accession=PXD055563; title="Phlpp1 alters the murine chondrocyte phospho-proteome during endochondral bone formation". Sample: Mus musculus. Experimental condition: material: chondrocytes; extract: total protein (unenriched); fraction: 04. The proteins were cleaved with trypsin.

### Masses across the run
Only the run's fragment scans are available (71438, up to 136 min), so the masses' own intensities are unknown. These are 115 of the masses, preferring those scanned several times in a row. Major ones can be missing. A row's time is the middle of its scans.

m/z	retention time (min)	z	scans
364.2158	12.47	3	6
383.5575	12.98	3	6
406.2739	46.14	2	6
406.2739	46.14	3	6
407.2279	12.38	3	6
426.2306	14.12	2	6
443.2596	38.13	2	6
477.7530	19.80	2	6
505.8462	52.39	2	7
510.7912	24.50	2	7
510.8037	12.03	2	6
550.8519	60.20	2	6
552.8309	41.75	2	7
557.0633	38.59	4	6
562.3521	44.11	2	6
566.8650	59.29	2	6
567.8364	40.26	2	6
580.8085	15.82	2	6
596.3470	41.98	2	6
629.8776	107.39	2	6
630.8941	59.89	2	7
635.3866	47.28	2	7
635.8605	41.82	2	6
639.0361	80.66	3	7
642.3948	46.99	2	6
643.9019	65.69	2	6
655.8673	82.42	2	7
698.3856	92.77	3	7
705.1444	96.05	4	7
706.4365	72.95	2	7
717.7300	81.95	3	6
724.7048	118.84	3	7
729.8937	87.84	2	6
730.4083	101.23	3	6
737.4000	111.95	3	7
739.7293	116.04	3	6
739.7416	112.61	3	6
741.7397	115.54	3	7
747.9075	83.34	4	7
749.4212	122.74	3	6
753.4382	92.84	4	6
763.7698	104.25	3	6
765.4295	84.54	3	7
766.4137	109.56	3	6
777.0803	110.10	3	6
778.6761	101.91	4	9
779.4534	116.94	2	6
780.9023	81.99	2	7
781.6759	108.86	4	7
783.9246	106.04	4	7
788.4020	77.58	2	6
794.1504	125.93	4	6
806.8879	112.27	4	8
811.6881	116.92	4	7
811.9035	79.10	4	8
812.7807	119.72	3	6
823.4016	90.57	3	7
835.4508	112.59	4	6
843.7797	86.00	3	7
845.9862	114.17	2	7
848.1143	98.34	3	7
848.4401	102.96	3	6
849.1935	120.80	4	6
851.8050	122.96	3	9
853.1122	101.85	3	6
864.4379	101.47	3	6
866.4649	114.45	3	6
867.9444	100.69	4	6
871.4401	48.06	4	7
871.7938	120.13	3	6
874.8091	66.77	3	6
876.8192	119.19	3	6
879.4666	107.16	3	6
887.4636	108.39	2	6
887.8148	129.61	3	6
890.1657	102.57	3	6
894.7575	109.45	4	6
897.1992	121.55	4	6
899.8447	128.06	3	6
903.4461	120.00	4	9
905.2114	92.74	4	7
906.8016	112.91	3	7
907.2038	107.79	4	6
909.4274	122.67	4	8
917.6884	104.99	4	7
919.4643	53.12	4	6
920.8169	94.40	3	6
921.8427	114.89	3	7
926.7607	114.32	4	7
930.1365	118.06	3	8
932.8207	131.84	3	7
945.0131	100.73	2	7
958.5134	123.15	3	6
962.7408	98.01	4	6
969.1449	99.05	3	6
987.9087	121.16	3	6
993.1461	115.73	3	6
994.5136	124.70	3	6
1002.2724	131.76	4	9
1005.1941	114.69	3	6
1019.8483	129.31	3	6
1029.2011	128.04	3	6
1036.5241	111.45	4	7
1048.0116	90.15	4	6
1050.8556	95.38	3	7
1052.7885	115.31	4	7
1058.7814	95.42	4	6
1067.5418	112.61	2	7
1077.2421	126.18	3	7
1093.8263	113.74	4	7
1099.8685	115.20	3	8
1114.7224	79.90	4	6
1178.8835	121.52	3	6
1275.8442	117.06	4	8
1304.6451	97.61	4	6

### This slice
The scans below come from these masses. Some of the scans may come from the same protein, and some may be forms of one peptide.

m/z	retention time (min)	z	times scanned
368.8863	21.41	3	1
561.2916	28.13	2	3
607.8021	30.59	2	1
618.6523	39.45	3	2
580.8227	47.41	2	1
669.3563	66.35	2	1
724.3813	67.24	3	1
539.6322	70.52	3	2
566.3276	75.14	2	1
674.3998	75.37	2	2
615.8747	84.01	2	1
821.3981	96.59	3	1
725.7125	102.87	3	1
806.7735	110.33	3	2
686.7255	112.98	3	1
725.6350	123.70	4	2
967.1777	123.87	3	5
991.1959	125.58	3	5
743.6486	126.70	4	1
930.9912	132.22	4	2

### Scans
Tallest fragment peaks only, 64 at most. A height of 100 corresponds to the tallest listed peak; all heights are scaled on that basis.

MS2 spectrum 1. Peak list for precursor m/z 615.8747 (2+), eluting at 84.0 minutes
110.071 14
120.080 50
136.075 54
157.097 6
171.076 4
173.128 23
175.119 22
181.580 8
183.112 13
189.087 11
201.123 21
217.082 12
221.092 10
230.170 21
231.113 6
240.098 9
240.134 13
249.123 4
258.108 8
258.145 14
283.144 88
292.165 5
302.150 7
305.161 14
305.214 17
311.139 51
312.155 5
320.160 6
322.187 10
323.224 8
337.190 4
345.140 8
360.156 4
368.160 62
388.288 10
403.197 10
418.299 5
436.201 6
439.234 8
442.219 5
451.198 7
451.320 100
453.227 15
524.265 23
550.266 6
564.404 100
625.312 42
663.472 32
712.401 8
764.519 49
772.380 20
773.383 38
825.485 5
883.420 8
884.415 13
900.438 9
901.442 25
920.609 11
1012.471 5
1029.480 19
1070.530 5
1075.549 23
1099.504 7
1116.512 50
Annotated peaks:
451.320 y(1)
564.404 y(2)
663.472 y(3)
764.519 y(4)
920.609 y(6)
311.139 b(2)
368.160 b(3)
550.266 b(5)-H2O
283.144 a(2)
157.097 GV internal
173.128 VT-CO internal
183.112 VT-H2O internal
201.123 VT internal
221.092 YG internal
240.134 GVT-H2O internal
258.145 GVT internal
320.160 YGV internal
120.080 imm F
136.075 imm Y
305.214 whole tag
Assignment: FYGVTVLK[TMTpro] [near certain]
Source protein: Prolyl 3-hydroxylase 1 (P3h1, Q3V1T4)

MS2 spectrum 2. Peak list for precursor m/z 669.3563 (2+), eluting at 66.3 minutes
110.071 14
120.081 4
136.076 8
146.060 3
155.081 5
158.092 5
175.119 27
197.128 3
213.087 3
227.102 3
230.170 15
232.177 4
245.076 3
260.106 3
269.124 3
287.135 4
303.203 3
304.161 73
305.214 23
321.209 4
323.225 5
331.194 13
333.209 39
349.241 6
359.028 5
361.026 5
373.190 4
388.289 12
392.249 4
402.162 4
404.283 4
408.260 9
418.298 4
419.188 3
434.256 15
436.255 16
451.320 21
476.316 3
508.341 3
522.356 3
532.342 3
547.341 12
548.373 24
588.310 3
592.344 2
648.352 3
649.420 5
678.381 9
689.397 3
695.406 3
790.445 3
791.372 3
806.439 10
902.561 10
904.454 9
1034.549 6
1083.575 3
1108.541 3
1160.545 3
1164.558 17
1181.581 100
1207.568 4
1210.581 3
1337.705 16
Annotated peaks:
175.119 y(1)
304.161 y(2)
419.188 y(3)
791.372 y(6)
904.454 y(7)
434.256 b(1)
547.341 b(2)
678.381 b(3)
806.439 b(4)
1034.549 b(6)
158.092 y(1)-NH3
287.135 y(2)-NH3
402.162 y(3)-NH3
1337.705 p
373.190 IMQ internal
305.214 whole tag
Assignment: [TMTpro]-EIMQIDER [near certain]
Source protein: Pre-mRNA-splicing factor SLU7 (Slu7, Q8BHJ9)

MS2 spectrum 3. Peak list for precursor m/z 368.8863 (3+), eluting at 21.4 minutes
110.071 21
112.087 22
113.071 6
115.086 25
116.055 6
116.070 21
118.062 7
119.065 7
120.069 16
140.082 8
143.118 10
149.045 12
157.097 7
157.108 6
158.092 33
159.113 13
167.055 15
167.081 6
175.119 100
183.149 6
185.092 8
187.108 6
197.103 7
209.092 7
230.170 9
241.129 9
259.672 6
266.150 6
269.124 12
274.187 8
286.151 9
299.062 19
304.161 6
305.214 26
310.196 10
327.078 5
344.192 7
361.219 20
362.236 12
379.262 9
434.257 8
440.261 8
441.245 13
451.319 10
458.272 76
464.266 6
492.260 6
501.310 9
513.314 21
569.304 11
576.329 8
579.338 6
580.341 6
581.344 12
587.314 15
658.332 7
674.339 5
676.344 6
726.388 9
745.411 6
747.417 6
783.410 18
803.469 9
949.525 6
Annotated peaks:
175.119 y(1)
274.187 y(2)
361.219 y(3)
458.272 y(4)
587.314 y(5)
362.236 b(1)
259.672 b(2)++
157.108 y(1)-H2O
158.092 y(1)-NH3
344.192 y(3)-NH3
440.261 y(4)-H2O
441.245 y(4)-NH3
569.304 y(5)-H2O
726.388 y(6)-NH3
501.310 b(2)-NH3
112.087 imm R-NH3
305.214 whole tag
Assignment: [TMTpro]-GREPSVR [near certain]
Source protein: Zinc finger protein 385A (Znf385a, Q8VD12)

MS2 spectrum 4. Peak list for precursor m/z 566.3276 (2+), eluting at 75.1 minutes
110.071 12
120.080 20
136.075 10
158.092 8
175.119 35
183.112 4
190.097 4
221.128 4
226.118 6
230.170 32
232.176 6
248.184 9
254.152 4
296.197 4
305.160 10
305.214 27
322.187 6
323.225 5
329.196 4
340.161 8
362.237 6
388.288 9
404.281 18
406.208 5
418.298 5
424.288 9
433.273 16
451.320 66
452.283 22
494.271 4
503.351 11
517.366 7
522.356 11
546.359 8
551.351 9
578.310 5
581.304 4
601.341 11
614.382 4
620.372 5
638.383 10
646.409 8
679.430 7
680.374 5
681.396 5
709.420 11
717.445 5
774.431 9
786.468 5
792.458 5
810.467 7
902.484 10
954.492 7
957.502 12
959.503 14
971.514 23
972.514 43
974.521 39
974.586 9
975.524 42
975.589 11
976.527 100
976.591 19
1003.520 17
Annotated peaks:
175.119 y(1)
322.187 y(2)
494.271 y(4)
581.304 y(5)
680.374 y(6)
452.283 b(1)
551.351 b(2)
638.383 b(3)
709.420 b(4)
810.467 b(5)
158.092 y(1)-NH3
305.160 y(2)-NH3
406.208 y(3)-NH3
620.372 b(3)-H2O
792.458 b(5)-H2O
424.288 a(1)
120.080 imm F
305.214 whole tag
Assignment: [TMTpro]-FVSATFR [near certain]
Source protein: Arsenite methyltransferase (As3mt, Q91WU5)

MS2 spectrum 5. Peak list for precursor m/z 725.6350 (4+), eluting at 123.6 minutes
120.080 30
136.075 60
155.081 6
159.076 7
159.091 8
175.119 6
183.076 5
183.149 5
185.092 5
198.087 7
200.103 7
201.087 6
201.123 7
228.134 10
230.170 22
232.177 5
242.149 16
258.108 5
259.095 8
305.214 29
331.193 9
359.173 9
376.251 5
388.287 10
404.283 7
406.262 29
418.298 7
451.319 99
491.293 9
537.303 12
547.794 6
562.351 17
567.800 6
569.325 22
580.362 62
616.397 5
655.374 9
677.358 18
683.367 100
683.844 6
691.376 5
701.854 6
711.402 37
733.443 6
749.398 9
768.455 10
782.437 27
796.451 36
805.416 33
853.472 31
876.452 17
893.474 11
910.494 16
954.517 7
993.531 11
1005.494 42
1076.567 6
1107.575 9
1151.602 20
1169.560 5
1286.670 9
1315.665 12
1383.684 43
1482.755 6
Annotated peaks:
451.319 y(1)
580.362 y(2)
711.402 y(3)
782.437 y(4)
910.494 y(5)
691.376 y(9)++
406.262 b(1)
569.325 b(2)
683.367 b(3)
796.451 b(4)
853.472 b(5)
954.517 b(6)
562.351 y(2)-H2O
893.474 y(5)-NH3
993.531 b(7)-H2O
1151.602 b(9)-H2O
655.374 a(3)
768.455 a(4)
159.076 GT internal
200.103 QA internal
228.134 NL internal
242.149 LQ internal
359.173 QMV internal
136.075 imm Y
305.214 whole tag
Assignment: [TMTpro]-TYNLGTGTGYSVLQMVQAMEK[TMTpro] [near certain]
Source protein: UDP-glucose 4-epimerase (Gale, Q8R059)

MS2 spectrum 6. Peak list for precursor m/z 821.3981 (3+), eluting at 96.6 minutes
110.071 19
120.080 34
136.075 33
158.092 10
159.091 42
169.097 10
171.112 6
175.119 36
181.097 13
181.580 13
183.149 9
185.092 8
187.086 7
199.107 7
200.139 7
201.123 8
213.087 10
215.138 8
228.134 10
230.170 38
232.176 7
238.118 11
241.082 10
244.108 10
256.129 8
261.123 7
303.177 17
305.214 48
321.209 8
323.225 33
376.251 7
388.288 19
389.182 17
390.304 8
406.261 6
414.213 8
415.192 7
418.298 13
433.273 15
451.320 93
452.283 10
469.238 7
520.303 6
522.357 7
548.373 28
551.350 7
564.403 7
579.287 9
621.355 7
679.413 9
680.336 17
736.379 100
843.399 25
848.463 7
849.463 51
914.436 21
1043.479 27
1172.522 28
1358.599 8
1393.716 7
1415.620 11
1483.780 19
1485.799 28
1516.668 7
Annotated peaks:
175.119 y(1)
303.177 y(3)
579.287 y(5)
680.336 y(6)
843.399 y(7)
914.436 y(8)
1043.479 y(9)
1172.522 y(10)
1358.599 y(11)
1415.620 y(12)
1516.668 y(13)
433.273 b(1)
520.303 b(2)
621.355 b(3)
736.379 b(4)
849.463 b(5)
158.092 y(1)-NH3
414.213 y(4)-H2O
415.192 y(4)-NH3
171.112 PT-CO internal
181.097 PT-H2O internal
199.107 PT internal
238.118 PTG-H2O internal
244.108 GW internal
256.129 PTG internal
120.080 imm F
136.075 imm Y
159.091 imm W
305.214 whole tag
Assignment: [TMTpro]-QSTDLPTGWEEAYTFEGAR [near certain]
Source protein: Pleckstrin homology domain containing, family A member 5 (Plekha5, E9Q6H8)

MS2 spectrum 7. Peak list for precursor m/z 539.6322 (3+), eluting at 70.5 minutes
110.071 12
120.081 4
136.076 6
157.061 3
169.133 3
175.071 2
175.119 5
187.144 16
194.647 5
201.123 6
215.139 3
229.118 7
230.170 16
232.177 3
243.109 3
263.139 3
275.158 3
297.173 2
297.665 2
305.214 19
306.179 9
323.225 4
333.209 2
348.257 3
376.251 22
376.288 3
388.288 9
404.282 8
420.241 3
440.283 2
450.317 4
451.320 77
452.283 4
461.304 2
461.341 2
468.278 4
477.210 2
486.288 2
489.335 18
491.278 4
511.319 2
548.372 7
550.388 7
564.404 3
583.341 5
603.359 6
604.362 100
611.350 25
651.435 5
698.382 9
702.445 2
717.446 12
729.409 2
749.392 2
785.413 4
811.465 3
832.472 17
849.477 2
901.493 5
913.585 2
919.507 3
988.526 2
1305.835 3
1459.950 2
Annotated peaks:
451.320 y(1)
611.350 y(2)
306.179 y(2)++
698.382 y(3)
785.413 y(4)
376.251 b(1)
489.335 b(2)
604.362 b(3)
717.446 b(4)
832.472 b(5)
919.507 b(6)
297.665 y(2)-NH3++
901.493 b(6)-H2O
988.526 b(7)-H2O
348.257 a(1)
461.341 a(2)
157.061 SS-H2O internal
175.071 SS internal
201.123 LD-CO internal
229.118 LD internal
305.214 whole tag
Assignment: [TMTpro]-ALDLDSSC[Carbamidomethyl]K[TMTpro] [near certain]
Source protein: Stress-induced-phosphoprotein 1 (Stip1, Q60864)

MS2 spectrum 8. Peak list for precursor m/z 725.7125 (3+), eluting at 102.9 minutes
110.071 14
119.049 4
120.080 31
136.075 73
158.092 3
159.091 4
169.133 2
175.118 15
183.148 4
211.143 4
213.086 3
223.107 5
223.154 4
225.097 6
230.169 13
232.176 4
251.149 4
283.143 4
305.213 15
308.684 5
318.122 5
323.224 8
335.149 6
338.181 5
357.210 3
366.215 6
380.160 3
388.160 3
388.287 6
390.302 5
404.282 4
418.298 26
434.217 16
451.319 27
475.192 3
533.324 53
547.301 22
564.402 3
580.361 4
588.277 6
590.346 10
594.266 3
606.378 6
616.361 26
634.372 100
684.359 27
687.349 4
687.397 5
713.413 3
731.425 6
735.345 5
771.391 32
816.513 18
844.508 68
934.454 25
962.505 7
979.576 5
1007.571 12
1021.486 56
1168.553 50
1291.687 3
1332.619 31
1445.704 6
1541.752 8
Annotated peaks:
175.118 y(1)
335.149 y(2)
434.217 y(3)
547.301 y(4)
684.359 y(5)
771.391 y(6)
934.454 y(7)
1021.486 y(8)
1168.553 y(9)
1541.752 y(12)
418.298 b(1)
533.324 b(2)
634.372 b(3)
731.425 b(4)
844.508 b(5)
1007.571 b(6)
158.092 y(1)-NH3
318.122 y(2)-NH3
616.361 b(3)-H2O
713.413 b(4)-H2O
390.302 a(1)
606.378 a(3)
816.513 a(5)
979.576 a(6)
183.148 PL-CO internal
211.143 PL internal
223.154 HL-CO internal
225.097 SH internal
251.149 HL internal
338.181 SHL internal
388.160 YSH internal
475.192 SYSH internal
110.071 imm H
120.080 imm F
136.075 imm Y
305.213 whole tag
Assignment: [TMTpro]-LDTPLYFSYSHLVC[Carbamidomethyl]R [near certain]
Source protein: Prolyl 3-hydroxylase 1 (P3h1, Q3V1T4)

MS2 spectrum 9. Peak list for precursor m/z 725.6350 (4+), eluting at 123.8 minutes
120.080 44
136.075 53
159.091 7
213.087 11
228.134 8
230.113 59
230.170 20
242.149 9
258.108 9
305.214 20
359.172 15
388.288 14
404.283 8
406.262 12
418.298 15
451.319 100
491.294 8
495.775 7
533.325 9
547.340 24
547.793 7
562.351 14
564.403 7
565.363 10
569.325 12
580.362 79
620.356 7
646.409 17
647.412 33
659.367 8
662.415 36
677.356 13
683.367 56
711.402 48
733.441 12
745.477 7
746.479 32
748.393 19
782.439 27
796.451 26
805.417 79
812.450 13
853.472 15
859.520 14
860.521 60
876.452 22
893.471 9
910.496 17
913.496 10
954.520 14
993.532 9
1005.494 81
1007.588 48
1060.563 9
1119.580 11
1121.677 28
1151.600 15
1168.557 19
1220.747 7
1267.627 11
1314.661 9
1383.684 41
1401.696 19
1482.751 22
Same precursor as scan 5 and at about the same time. Recurring here: scan 5's b(4), b(5), b(6), y(1), y(2), y(3), y(4) and y(5).
Annotated peaks:
451.319 y(1)
580.362 y(2)
711.402 y(3)
782.439 y(4)
910.496 y(5)
406.262 b(1)
569.325 b(2)
683.367 b(3)
796.451 b(4)
853.472 b(5)
954.520 b(6)
562.351 y(2)-H2O
893.471 y(5)-NH3
993.532 b(7)-H2O
1151.600 b(9)-H2O
1314.661 b(10)-H2O
1401.696 b(11)-H2O
359.172 QMV internal
136.075 imm Y
305.214 whole tag
Assignment: [TMTpro]-TYNLGTGTGYSVLQMVQAMEK[TMTpro] [near certain]
Source protein: UDP-glucose 4-epimerase (Gale, Q8R059)

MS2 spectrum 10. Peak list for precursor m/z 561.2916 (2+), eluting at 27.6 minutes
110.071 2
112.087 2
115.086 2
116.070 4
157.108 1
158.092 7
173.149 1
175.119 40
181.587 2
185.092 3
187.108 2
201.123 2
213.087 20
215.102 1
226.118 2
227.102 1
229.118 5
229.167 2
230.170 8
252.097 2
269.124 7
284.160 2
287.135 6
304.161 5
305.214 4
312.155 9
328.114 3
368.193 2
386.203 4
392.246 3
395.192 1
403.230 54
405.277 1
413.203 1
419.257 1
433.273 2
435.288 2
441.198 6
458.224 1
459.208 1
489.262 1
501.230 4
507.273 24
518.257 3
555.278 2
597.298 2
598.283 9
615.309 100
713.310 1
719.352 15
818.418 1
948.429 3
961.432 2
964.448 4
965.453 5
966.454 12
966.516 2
Annotated peaks:
175.119 y(1)
304.161 y(2)
403.230 y(3)
518.257 y(4)
615.309 y(5)
392.246 b(1)
507.273 b(2)
719.352 b(4)
818.418 b(5)
157.108 y(1)-H2O
158.092 y(1)-NH3
287.135 y(2)-NH3
386.203 y(3)-NH3
501.230 y(4)-NH3
597.298 y(5)-H2O
598.283 y(5)-NH3
713.310 y(6)-NH3
489.262 b(2)-H2O
185.092 DP-CO internal
187.108 DV-CO internal
201.123 VE-CO internal
213.087 DP internal
215.102 DV internal
229.118 VE internal
312.155 PDV internal
328.114 DPD internal
441.198 PDVE internal
112.087 imm R-NH3
305.214 whole tag
Assignment: [TMTpro]-SDPDVER [near certain]
Source protein: Prostaglandin E synthase (Ptges, Q9JM51)

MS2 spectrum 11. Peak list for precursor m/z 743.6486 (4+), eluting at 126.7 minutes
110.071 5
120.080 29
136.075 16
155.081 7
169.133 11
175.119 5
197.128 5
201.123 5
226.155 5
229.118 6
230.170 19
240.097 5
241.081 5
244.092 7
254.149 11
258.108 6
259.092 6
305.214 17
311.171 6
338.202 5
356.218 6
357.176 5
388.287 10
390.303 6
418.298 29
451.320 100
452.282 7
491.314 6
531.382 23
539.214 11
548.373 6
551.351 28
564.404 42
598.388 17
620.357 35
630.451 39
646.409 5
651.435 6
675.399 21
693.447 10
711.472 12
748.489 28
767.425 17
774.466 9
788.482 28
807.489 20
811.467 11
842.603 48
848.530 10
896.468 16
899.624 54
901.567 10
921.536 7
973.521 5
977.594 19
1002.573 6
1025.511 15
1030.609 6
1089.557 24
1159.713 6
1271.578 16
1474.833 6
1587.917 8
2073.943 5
Annotated peaks:
451.320 y(1)
598.388 y(2)
711.472 y(3)
848.530 y(4)
1474.833 y(10)
1587.917 y(11)
491.314 b(2)
620.357 b(3)
767.425 b(4)
896.468 b(5)
1025.511 b(6)
1271.578 b(8)
357.176 LDQ internal
110.071 imm H
120.080 imm F
305.214 whole tag
Assignment: [TMTpro]-SVEFEEMDILDQAALQHLFK[TMTpro] [near certain]
Source protein: UDP-glucose 4-epimerase (Gale, Q8R059)

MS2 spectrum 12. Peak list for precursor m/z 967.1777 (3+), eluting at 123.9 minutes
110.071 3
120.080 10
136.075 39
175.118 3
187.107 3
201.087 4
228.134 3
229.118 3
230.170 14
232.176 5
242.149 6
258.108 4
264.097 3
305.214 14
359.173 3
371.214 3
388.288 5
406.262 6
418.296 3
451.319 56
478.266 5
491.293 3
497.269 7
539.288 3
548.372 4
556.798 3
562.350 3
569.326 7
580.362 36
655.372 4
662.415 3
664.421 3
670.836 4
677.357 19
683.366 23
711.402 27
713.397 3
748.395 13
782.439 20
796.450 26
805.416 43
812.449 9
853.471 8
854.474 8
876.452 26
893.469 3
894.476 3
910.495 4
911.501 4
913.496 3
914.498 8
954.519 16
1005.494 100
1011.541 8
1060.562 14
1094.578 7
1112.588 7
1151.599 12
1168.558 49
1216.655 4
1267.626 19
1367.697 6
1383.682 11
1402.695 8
Same neutral mass as scan 5, in a different charge state and at about the same time. The peaks in common include that scan's b(4), b(5), b(6), y(1), y(2), y(3), y(4) and y(5).
Annotated peaks:
451.319 y(1)
580.362 y(2)
711.402 y(3)
782.439 y(4)
910.495 y(5)
894.476 y(13)++
406.262 b(1)
569.326 b(2)
683.366 b(3)
796.450 b(4)
853.471 b(5)
954.519 b(6)
1011.541 b(7)
1112.588 b(8)
562.350 y(2)-H2O
893.469 y(5)-NH3
1094.578 b(8)-H2O
1151.599 b(9)-H2O
655.372 a(3)
187.107 SV internal
228.134 NL internal
242.149 LQ internal
359.173 QMV internal
136.075 imm Y
305.214 whole tag
854.474 b(5) 13C
Assignment: [TMTpro]-TYNLGTGTGYSVLQMVQAMEK[TMTpro] [near certain]
Source protein: UDP-glucose 4-epimerase (Gale, Q8R059)
Further peaks fit a co-eluting peptide: [TMTpro]-WGEAGAEYVVESTGVFTTMEK[TMTpro] (3+, m/z 967.16): b(3) 677.357, b(4) 748.395, b(5) 805.416, y(4) 812.449, b(6) 876.452, y(5) 913.496, b(7) 1005.494, y(6) 1060.562, b(8) 1168.558, y(8) 1216.655, b(9) 1267.626

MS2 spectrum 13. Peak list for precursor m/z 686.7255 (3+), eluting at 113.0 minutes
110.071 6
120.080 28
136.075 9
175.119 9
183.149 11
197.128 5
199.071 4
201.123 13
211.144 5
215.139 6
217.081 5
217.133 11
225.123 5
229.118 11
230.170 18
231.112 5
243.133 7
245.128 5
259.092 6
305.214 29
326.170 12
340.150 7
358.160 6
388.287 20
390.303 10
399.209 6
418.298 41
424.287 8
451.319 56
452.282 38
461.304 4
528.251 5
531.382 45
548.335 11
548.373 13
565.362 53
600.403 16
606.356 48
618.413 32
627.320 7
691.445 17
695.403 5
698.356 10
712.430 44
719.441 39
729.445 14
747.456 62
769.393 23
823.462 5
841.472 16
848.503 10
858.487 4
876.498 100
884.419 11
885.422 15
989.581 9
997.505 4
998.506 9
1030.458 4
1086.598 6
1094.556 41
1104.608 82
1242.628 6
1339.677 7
Annotated peaks:
451.319 y(1)
565.362 y(2)
712.430 y(3)
841.472 y(4)
418.298 b(1)
531.382 b(2)
618.413 b(3)
747.456 b(4)
876.498 b(5)
989.581 b(6)
1104.608 b(7)
548.335 y(2)-NH3
695.403 y(3)-NH3
823.462 y(4)-H2O
600.403 b(3)-H2O
729.445 b(4)-H2O
858.487 b(5)-H2O
1086.598 b(7)-H2O
390.303 a(1)
848.503 a(5)
199.071 SE-H2O internal
201.123 LS internal
215.139 EL-CO internal
217.081 SE internal
225.123 EL-H2O internal
229.118 LD internal
243.133 EL internal
259.092 EE internal
340.150 ELD-H2O internal
358.160 ELD internal
120.080 imm F
305.214 whole tag
Assignment: [TMTpro]-LLSEELDLEFNK[TMTpro] [near certain]
Source protein: Prolyl 3-hydroxylase 1 (P3h1, Q3V1T4)

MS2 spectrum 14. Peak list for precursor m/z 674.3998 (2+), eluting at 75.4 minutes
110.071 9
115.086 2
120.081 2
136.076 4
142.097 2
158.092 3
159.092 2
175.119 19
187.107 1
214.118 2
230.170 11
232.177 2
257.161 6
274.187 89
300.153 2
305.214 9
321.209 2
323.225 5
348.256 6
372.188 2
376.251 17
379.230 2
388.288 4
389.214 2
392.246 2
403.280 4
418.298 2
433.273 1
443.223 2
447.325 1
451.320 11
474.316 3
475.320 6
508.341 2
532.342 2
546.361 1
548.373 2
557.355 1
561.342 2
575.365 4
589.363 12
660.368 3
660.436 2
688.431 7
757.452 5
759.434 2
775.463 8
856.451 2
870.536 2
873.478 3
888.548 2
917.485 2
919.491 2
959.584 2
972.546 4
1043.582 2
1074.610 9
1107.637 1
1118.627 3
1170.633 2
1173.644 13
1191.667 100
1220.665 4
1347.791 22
Annotated peaks:
175.119 y(1)
274.187 y(2)
389.214 y(3)
660.368 y(6)
759.434 y(7)
873.478 y(8)
972.546 y(9)
376.251 b(1)
475.320 b(2)
589.363 b(3)
688.431 b(4)
775.463 b(5)
888.548 b(6)
959.584 b(7)
1074.610 b(8)
158.092 y(1)-NH3
257.161 y(2)-NH3
372.188 y(3)-NH3
443.223 y(4)-NH3
856.451 y(8)-NH3
757.452 b(5)-H2O
870.536 b(6)-H2O
348.256 a(1)
447.325 a(2)
660.436 a(4)
1347.791 p
187.107 VS internal
214.118 VN internal
300.153 LAD internal
305.214 whole tag
Assignment: [TMTpro]-AVNVSLADVR [near certain]
Source protein: Pleckstrin homology domain containing, family A member 5 (Plekha5, E9Q6H8)

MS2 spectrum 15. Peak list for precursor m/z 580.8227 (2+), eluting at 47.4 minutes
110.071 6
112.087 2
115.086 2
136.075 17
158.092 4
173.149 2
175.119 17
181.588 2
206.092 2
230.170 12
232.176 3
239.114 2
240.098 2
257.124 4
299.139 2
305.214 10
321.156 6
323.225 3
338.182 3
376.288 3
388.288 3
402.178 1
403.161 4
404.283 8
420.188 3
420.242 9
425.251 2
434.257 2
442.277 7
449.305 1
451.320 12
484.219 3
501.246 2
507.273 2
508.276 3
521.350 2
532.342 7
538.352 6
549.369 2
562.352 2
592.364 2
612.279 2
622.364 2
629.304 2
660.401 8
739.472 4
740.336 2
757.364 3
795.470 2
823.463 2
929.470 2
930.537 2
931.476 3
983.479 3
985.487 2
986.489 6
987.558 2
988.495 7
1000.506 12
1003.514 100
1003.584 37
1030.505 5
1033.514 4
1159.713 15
Annotated peaks:
175.119 y(1)
338.182 y(2)
501.246 y(3)
629.304 y(4)
532.342 b(3)
660.401 b(4)
823.463 b(5)
158.092 y(1)-NH3
321.156 y(2)-NH3
484.219 y(3)-NH3
612.279 y(4)-NH3
795.470 a(5)
112.087 imm R-NH3
136.075 imm Y
305.214 whole tag
Assignment: [TMTpro]-GGLQYYR [very likely]
Source protein: Prostaglandin E synthase (Ptges, Q9JM51)

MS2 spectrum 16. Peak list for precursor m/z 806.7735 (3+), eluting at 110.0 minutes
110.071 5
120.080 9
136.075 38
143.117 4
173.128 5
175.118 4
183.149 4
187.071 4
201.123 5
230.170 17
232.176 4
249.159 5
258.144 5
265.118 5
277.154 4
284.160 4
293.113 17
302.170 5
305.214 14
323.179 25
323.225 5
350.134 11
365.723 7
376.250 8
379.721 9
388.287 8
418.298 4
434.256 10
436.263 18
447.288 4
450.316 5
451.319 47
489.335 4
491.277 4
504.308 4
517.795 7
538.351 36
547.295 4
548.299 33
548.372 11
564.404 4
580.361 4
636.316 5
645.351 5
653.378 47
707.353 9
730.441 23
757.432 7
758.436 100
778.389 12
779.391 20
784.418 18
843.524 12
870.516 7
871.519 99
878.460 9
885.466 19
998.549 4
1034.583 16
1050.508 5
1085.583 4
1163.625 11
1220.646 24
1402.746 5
Annotated peaks:
451.319 y(1)
538.351 y(2)
653.378 y(3)
784.418 y(4)
885.466 y(5)
998.549 y(6)
1085.583 y(7)
434.256 b(1)
491.277 b(2)
548.299 b(3)
645.351 b(4)
758.436 b(5)
871.519 b(6)
1034.583 b(7)
1163.625 b(8)
1220.646 b(9)
1402.746 b(11)-H2O
730.441 a(5)
843.524 a(6)
173.128 IS-CO internal
187.071 EG internal
201.123 IS internal
249.159 LY-CO internal
258.144 GIS internal
265.118 YE-CO internal
277.154 LY internal
284.160 SLT-H2O internal
293.113 YE internal
302.170 SLT internal
350.134 YEG internal
136.075 imm Y
305.214 whole tag
Assignment: [TMTpro]-EGGPLLYEGISLTMN[Deamidated]SK[TMTpro] [near certain]
Source protein: Prolyl 3-hydroxylase 1 (P3h1, Q3V1T4)

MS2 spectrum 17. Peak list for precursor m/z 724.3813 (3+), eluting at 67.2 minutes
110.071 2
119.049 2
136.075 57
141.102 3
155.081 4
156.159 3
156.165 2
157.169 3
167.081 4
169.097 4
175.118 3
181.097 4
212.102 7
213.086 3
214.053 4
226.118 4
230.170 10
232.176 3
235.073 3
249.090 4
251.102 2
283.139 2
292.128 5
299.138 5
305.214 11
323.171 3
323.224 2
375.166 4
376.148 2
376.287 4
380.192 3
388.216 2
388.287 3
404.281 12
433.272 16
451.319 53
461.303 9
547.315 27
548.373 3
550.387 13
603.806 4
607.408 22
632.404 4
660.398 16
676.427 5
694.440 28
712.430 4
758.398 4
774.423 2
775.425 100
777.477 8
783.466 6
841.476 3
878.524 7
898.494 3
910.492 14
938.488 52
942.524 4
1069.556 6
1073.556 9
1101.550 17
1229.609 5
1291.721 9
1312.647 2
Annotated peaks:
451.319 y(1)
550.387 y(2)
607.408 y(3)
694.440 y(4)
841.476 y(5)
942.524 y(6)
433.272 b(1)
547.315 b(2)
660.398 b(3)
775.425 b(4)
938.488 b(5)
1101.550 b(6)
1229.609 b(7)
676.427 y(4)-H2O
777.477 y(5)-CH4SO
878.524 y(6)-CH4SO
758.398 b(4)-NH3
1312.647 b(8)-H2O
632.404 a(3)
910.492 a(5)
1073.556 a(6)
235.073 M[Oxidation]S internal
249.090 TM[Oxidation] internal
292.128 YQ internal
136.075 imm Y
305.214 whole tag
Assignment: [TMTpro]-QNLDYYQTM[Oxidation]SGVK[TMTpro] [near certain]
Source protein: Prolyl 3-hydroxylase 1 (P3h1, Q3V1T4)

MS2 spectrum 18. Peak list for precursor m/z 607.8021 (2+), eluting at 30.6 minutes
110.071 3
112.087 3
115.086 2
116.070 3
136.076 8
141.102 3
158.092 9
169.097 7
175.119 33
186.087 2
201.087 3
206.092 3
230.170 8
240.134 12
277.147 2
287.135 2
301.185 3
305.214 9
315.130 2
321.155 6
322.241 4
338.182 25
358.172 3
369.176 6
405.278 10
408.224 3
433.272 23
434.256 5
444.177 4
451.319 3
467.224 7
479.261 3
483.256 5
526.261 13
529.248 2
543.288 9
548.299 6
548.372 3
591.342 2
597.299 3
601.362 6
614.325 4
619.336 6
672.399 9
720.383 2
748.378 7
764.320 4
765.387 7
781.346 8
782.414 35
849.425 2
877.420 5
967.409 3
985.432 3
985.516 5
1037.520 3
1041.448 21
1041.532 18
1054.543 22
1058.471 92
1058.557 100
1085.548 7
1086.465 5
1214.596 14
Annotated peaks:
175.119 y(1)
338.182 y(2)
467.224 y(3)
781.346 y(6)
434.256 b(1)
548.299 b(2)
619.336 b(3)
748.378 b(4)
877.420 b(5)
158.092 y(1)-NH3
321.155 y(2)-NH3
764.320 y(6)-NH3
591.342 a(3)
720.383 a(4)
849.425 a(5)
1214.596 p
315.130 NAE internal
112.087 imm R-NH3
136.076 imm Y
305.214 whole tag
Assignment: [TMTpro]-ENAEEYR [near certain]
Source protein: Prolyl 3-hydroxylase 1 (P3h1, Q3V1T4)
Further peaks fit a co-eluting peptide: [TMTpro]-QPAAPAAER (2+, m/z 607.84): y(5) 543.288, b(3) 601.362, y(6) 614.325, b(4) 672.399, y(8) 782.414

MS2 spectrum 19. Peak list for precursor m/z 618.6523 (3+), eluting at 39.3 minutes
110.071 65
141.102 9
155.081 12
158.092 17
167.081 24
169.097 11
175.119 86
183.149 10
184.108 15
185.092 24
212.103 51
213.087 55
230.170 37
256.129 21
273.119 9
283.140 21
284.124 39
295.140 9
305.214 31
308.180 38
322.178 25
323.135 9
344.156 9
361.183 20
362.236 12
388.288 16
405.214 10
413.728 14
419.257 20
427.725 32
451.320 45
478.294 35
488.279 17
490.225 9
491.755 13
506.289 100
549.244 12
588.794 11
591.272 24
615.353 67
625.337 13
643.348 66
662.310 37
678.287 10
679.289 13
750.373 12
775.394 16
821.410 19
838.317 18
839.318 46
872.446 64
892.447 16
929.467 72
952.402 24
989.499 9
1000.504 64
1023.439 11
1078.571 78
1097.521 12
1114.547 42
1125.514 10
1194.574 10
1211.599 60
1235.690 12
Annotated peaks:
175.119 y(1)
361.183 y(3)
490.225 y(4)
591.272 y(5)
662.310 y(6)
775.394 y(7)
872.446 y(8)
929.467 y(9)
1000.504 y(10)
1114.547 y(11)
1211.599 y(12)
362.236 b(1)
419.257 b(2)
506.289 b(3)
643.348 b(4)
322.178 b(4)++
427.725 b(6)++
491.755 b(8)++
158.092 y(1)-NH3
273.119 y(2)-NH3
344.156 y(3)-NH3
1097.521 y(11)-NH3
1194.574 y(12)-NH3
488.279 b(3)-H2O
625.337 b(4)-H2O
478.294 a(3)
615.353 a(4)
155.081 GP internal
184.108 PN-CO internal
212.103 PN internal
283.140 PNA internal
110.071 imm H
305.214 whole tag
Assignment: [TMTpro]-GGSHPNAGPLATEADR [near certain]
Source protein: Pleckstrin homology domain containing, family A member 5 (Plekha5, E9Q6H8)

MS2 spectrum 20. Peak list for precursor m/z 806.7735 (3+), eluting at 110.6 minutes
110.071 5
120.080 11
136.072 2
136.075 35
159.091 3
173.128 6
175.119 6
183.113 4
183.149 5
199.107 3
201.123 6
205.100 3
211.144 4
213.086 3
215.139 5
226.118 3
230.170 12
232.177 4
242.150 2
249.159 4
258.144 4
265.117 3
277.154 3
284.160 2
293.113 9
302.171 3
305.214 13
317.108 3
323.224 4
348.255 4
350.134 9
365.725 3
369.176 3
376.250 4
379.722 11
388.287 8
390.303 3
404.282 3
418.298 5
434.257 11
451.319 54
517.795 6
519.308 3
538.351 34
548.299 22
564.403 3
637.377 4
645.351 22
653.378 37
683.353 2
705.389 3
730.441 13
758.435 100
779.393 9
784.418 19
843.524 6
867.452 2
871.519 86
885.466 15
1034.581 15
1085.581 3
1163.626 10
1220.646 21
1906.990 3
The same precursor as scan 16. Recurring here: scan 16's b(8), b(9), y(1), y(2), y(3), y(4), y(5) and y(7).
Annotated peaks:
451.319 y(1)
538.351 y(2)
653.378 y(3)
784.418 y(4)
885.466 y(5)
1085.581 y(7)
434.257 b(1)
548.299 b(3)
645.351 b(4)
758.435 b(5)
871.519 b(6)
1034.581 b(7)
1163.626 b(8)
1220.646 b(9)
867.452 y(5)-H2O
730.441 a(5)
843.524 a(6)
173.128 IS-CO internal
183.113 IS-H2O internal
183.149 PL-CO internal
201.123 IS internal
211.144 PL internal
215.139 LT internal
249.159 LY-CO internal
258.144 GIS internal
265.117 YE-CO internal
277.154 LY internal
284.160 SLT-H2O internal
293.113 YE internal
302.171 SLT internal
350.134 YEG internal
136.075 imm Y
305.214 whole tag
Assignment: [TMTpro]-EGGPLLYEGISLTMN[Deamidated]SK[TMTpro] [near certain]
Source protein: Prolyl 3-hydroxylase 1 (P3h1, Q3V1T4)

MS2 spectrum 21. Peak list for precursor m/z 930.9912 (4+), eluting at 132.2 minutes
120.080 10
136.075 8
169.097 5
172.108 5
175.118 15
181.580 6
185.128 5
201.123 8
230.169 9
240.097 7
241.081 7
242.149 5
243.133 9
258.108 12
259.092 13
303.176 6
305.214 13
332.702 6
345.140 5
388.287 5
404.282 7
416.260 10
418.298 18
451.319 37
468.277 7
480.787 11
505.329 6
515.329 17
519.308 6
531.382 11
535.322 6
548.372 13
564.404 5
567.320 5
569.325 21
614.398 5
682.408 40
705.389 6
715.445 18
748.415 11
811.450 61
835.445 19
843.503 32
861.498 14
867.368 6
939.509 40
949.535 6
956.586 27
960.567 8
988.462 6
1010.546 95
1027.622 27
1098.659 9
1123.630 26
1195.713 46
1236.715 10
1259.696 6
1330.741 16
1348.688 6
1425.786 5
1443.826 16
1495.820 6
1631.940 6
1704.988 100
Annotated peaks:
175.118 y(1)
303.176 y(2)
416.260 y(3)
515.329 y(4)
614.398 y(5)
715.445 y(6)
843.503 y(7)
956.586 y(8)
1027.622 y(9)
1098.659 y(10)
1195.713 y(11)
1495.820 y(14)
748.415 y(14)++
468.277 b(1)
569.325 b(2)
682.408 b(3)
811.450 b(4)
939.509 b(5)
1010.546 b(6)
1123.630 b(7)
1236.715 b(8)
169.097 PA internal
185.128 AL internal
201.123 LS internal
240.097 EQ-H2O internal
242.149 IQ internal
243.133 LE internal
258.108 EQ internal
345.140 SQE internal
136.075 imm Y
305.214 whole tag
Assignment: [TMTpro]-YTLEQALLSASQEIEMNADNPAAIQTVVLQR [near certain]
Source protein: Pleckstrin homology domain containing, family A member 5 (Plekha5, E9Q6H8)

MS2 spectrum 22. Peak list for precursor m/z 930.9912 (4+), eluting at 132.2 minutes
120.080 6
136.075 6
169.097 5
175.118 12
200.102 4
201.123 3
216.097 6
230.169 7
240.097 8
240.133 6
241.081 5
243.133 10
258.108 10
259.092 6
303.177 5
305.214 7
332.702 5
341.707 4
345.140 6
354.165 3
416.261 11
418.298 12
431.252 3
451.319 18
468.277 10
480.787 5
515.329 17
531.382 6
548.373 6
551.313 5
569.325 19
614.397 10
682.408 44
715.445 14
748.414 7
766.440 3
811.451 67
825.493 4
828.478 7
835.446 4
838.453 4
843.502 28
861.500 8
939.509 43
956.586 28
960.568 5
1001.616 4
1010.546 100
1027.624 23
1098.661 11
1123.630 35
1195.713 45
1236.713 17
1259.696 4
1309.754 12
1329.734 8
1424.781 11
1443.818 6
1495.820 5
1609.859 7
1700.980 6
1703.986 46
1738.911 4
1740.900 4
Same precursor as scan 21 and at about the same time. Shared peaks include scan 21's y(6), y(7), y(8), y(9), y(10), y(11), y(14) and y(14)++.
Annotated peaks:
175.118 y(1)
303.177 y(2)
416.261 y(3)
515.329 y(4)
614.397 y(5)
715.445 y(6)
843.502 y(7)
956.586 y(8)
1027.624 y(9)
1098.661 y(10)
1195.713 y(11)
1309.754 y(12)
1424.781 y(13)
1495.820 y(14)
748.414 y(14)++
1740.900 y(16)
468.277 b(1)
569.325 b(2)
682.408 b(3)
811.451 b(4)
939.509 b(5)
1010.546 b(6)
1123.630 b(7)
1236.713 b(8)
1609.859 b(12)
1738.911 b(13)
825.493 y(7)-H2O
551.313 b(2)-H2O
169.097 PA internal
200.102 QA internal
201.123 LS internal
216.097 SQ internal
240.097 EQ-H2O internal
240.133 PAA internal
243.133 LE internal
258.108 EQ internal
345.140 SQE internal
136.075 imm Y
305.214 whole tag
Assignment: [TMTpro]-YTLEQALLSASQEIEMNADNPAAIQTVVLQR [near certain]
Source protein: Pleckstrin homology domain containing, family A member 5 (Plekha5, E9Q6H8)

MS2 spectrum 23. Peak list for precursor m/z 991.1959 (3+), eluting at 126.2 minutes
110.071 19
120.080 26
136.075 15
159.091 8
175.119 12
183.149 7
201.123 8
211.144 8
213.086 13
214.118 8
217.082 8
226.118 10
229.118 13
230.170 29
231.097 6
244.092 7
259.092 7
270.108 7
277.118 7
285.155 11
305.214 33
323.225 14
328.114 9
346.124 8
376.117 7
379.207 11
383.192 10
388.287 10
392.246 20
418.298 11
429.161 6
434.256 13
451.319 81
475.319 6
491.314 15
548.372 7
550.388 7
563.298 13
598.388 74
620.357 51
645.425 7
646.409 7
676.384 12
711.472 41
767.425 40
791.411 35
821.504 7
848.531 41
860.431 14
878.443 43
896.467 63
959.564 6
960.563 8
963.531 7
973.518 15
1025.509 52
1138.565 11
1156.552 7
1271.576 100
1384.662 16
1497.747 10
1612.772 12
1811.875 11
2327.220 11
The same neutral mass as scan 11, in a different charge state and at about the same time. Shared peaks include that scan's b(4), b(5), b(6), b(8), y(1), y(2), y(3) and y(4).
Annotated peaks:
451.319 y(1)
598.388 y(2)
711.472 y(3)
848.531 y(4)
392.246 b(1)
491.314 b(2)
620.357 b(3)
767.425 b(4)
896.467 b(5)
1025.509 b(6)
1156.552 b(7)
1271.576 b(8)
1384.662 b(9)
1497.747 b(10)
1612.772 b(11)
1811.875 b(13)
959.564 y(5)-NH3
201.123 VE-CO internal
229.118 VE internal
231.097 EE-CO internal
244.092 DQ internal
259.092 EE internal
277.118 EF internal
376.117 EMD internal
379.207 LQH internal
110.071 imm H
120.080 imm F
305.214 whole tag
Assignment: [TMTpro]-SVEFEEMDILDQAALQHLFK[TMTpro] [near certain]
Source protein: UDP-glucose 4-epimerase (Gale, Q8R059)

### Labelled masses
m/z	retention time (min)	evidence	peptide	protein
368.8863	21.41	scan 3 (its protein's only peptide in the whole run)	[TMTpro]-GREPSVR	Znf385a (rests on one peptide)
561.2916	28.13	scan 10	[TMTpro]-SDPDVER	Ptges
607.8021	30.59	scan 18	[TMTpro]-ENAEEYR	P3h1
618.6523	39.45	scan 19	[TMTpro]-GGSHPNAGPLATEADR	Plekha5
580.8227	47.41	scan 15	[TMTpro]-GGLQYYR	Ptges
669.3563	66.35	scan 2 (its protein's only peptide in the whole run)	[TMTpro]-EIMQIDER	Slu7 (rests on one peptide)
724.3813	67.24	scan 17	[TMTpro]-QNLDYYQTM[Oxidation]SGVK[TMTpro]	P3h1
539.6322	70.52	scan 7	[TMTpro]-ALDLDSSC[Carbamidomethyl]K[TMTpro]	Stip1
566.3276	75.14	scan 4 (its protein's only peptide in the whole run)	[TMTpro]-FVSATFR	As3mt (rests on one peptide)
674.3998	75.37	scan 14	[TMTpro]-AVNVSLADVR	Plekha5
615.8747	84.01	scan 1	FYGVTVLK[TMTpro]	P3h1
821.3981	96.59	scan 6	[TMTpro]-QSTDLPTGWEEAYTFEGAR	Plekha5
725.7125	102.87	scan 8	[TMTpro]-LDTPLYFSYSHLVC[Carbamidomethyl]R	P3h1
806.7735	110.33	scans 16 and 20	[TMTpro]-EGGPLLYEGISLTMN[Deamidated]SK[TMTpro]	P3h1
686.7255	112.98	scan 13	[TMTpro]-LLSEELDLEFNK[TMTpro]	P3h1
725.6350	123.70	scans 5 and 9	[TMTpro]-TYNLGTGTGYSVLQMVQAMEK[TMTpro]	Gale
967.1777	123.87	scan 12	[TMTpro]-TYNLGTGTGYSVLQMVQAMEK[TMTpro]	Gale
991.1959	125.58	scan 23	[TMTpro]-SVEFEEMDILDQAALQHLFK[TMTpro]	Gale
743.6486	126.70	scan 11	[TMTpro]-SVEFEEMDILDQAALQHLFK[TMTpro]	Gale
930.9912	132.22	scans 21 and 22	[TMTpro]-YTLEQALLSASQEIEMNADNPAAIQTVVLQR	Plekha5

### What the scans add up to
- Scans 1, 8, 13, 16, 17, 18 and 20: 6 peptides of Prolyl 3-hydroxylase 1 (P3h1, Q3V1T4). These scans cover residues 134-145, 184-196, 363-369, 451-467, 516-523 and 558-572 of its 739 residues.
- Scans 5, 9, 11, 12 and 23: 2 peptides of UDP-glucose 4-epimerase (Gale, Q8R059). These scans cover residues 58-77 and 265-285 of its 347 residues.
- Scans 6, 14, 19, 21 and 22: 4 peptides of Pleckstrin homology domain containing, family A member 5 (Plekha5, E9Q6H8). These scans cover residues 55-73, 385-410 and 767-797 of its 1269 residues.
- Scans 10 and 15: 2 peptides of Prostaglandin E synthase (Ptges, Q9JM51). These scans cover residues 55-68 of its 153 residues.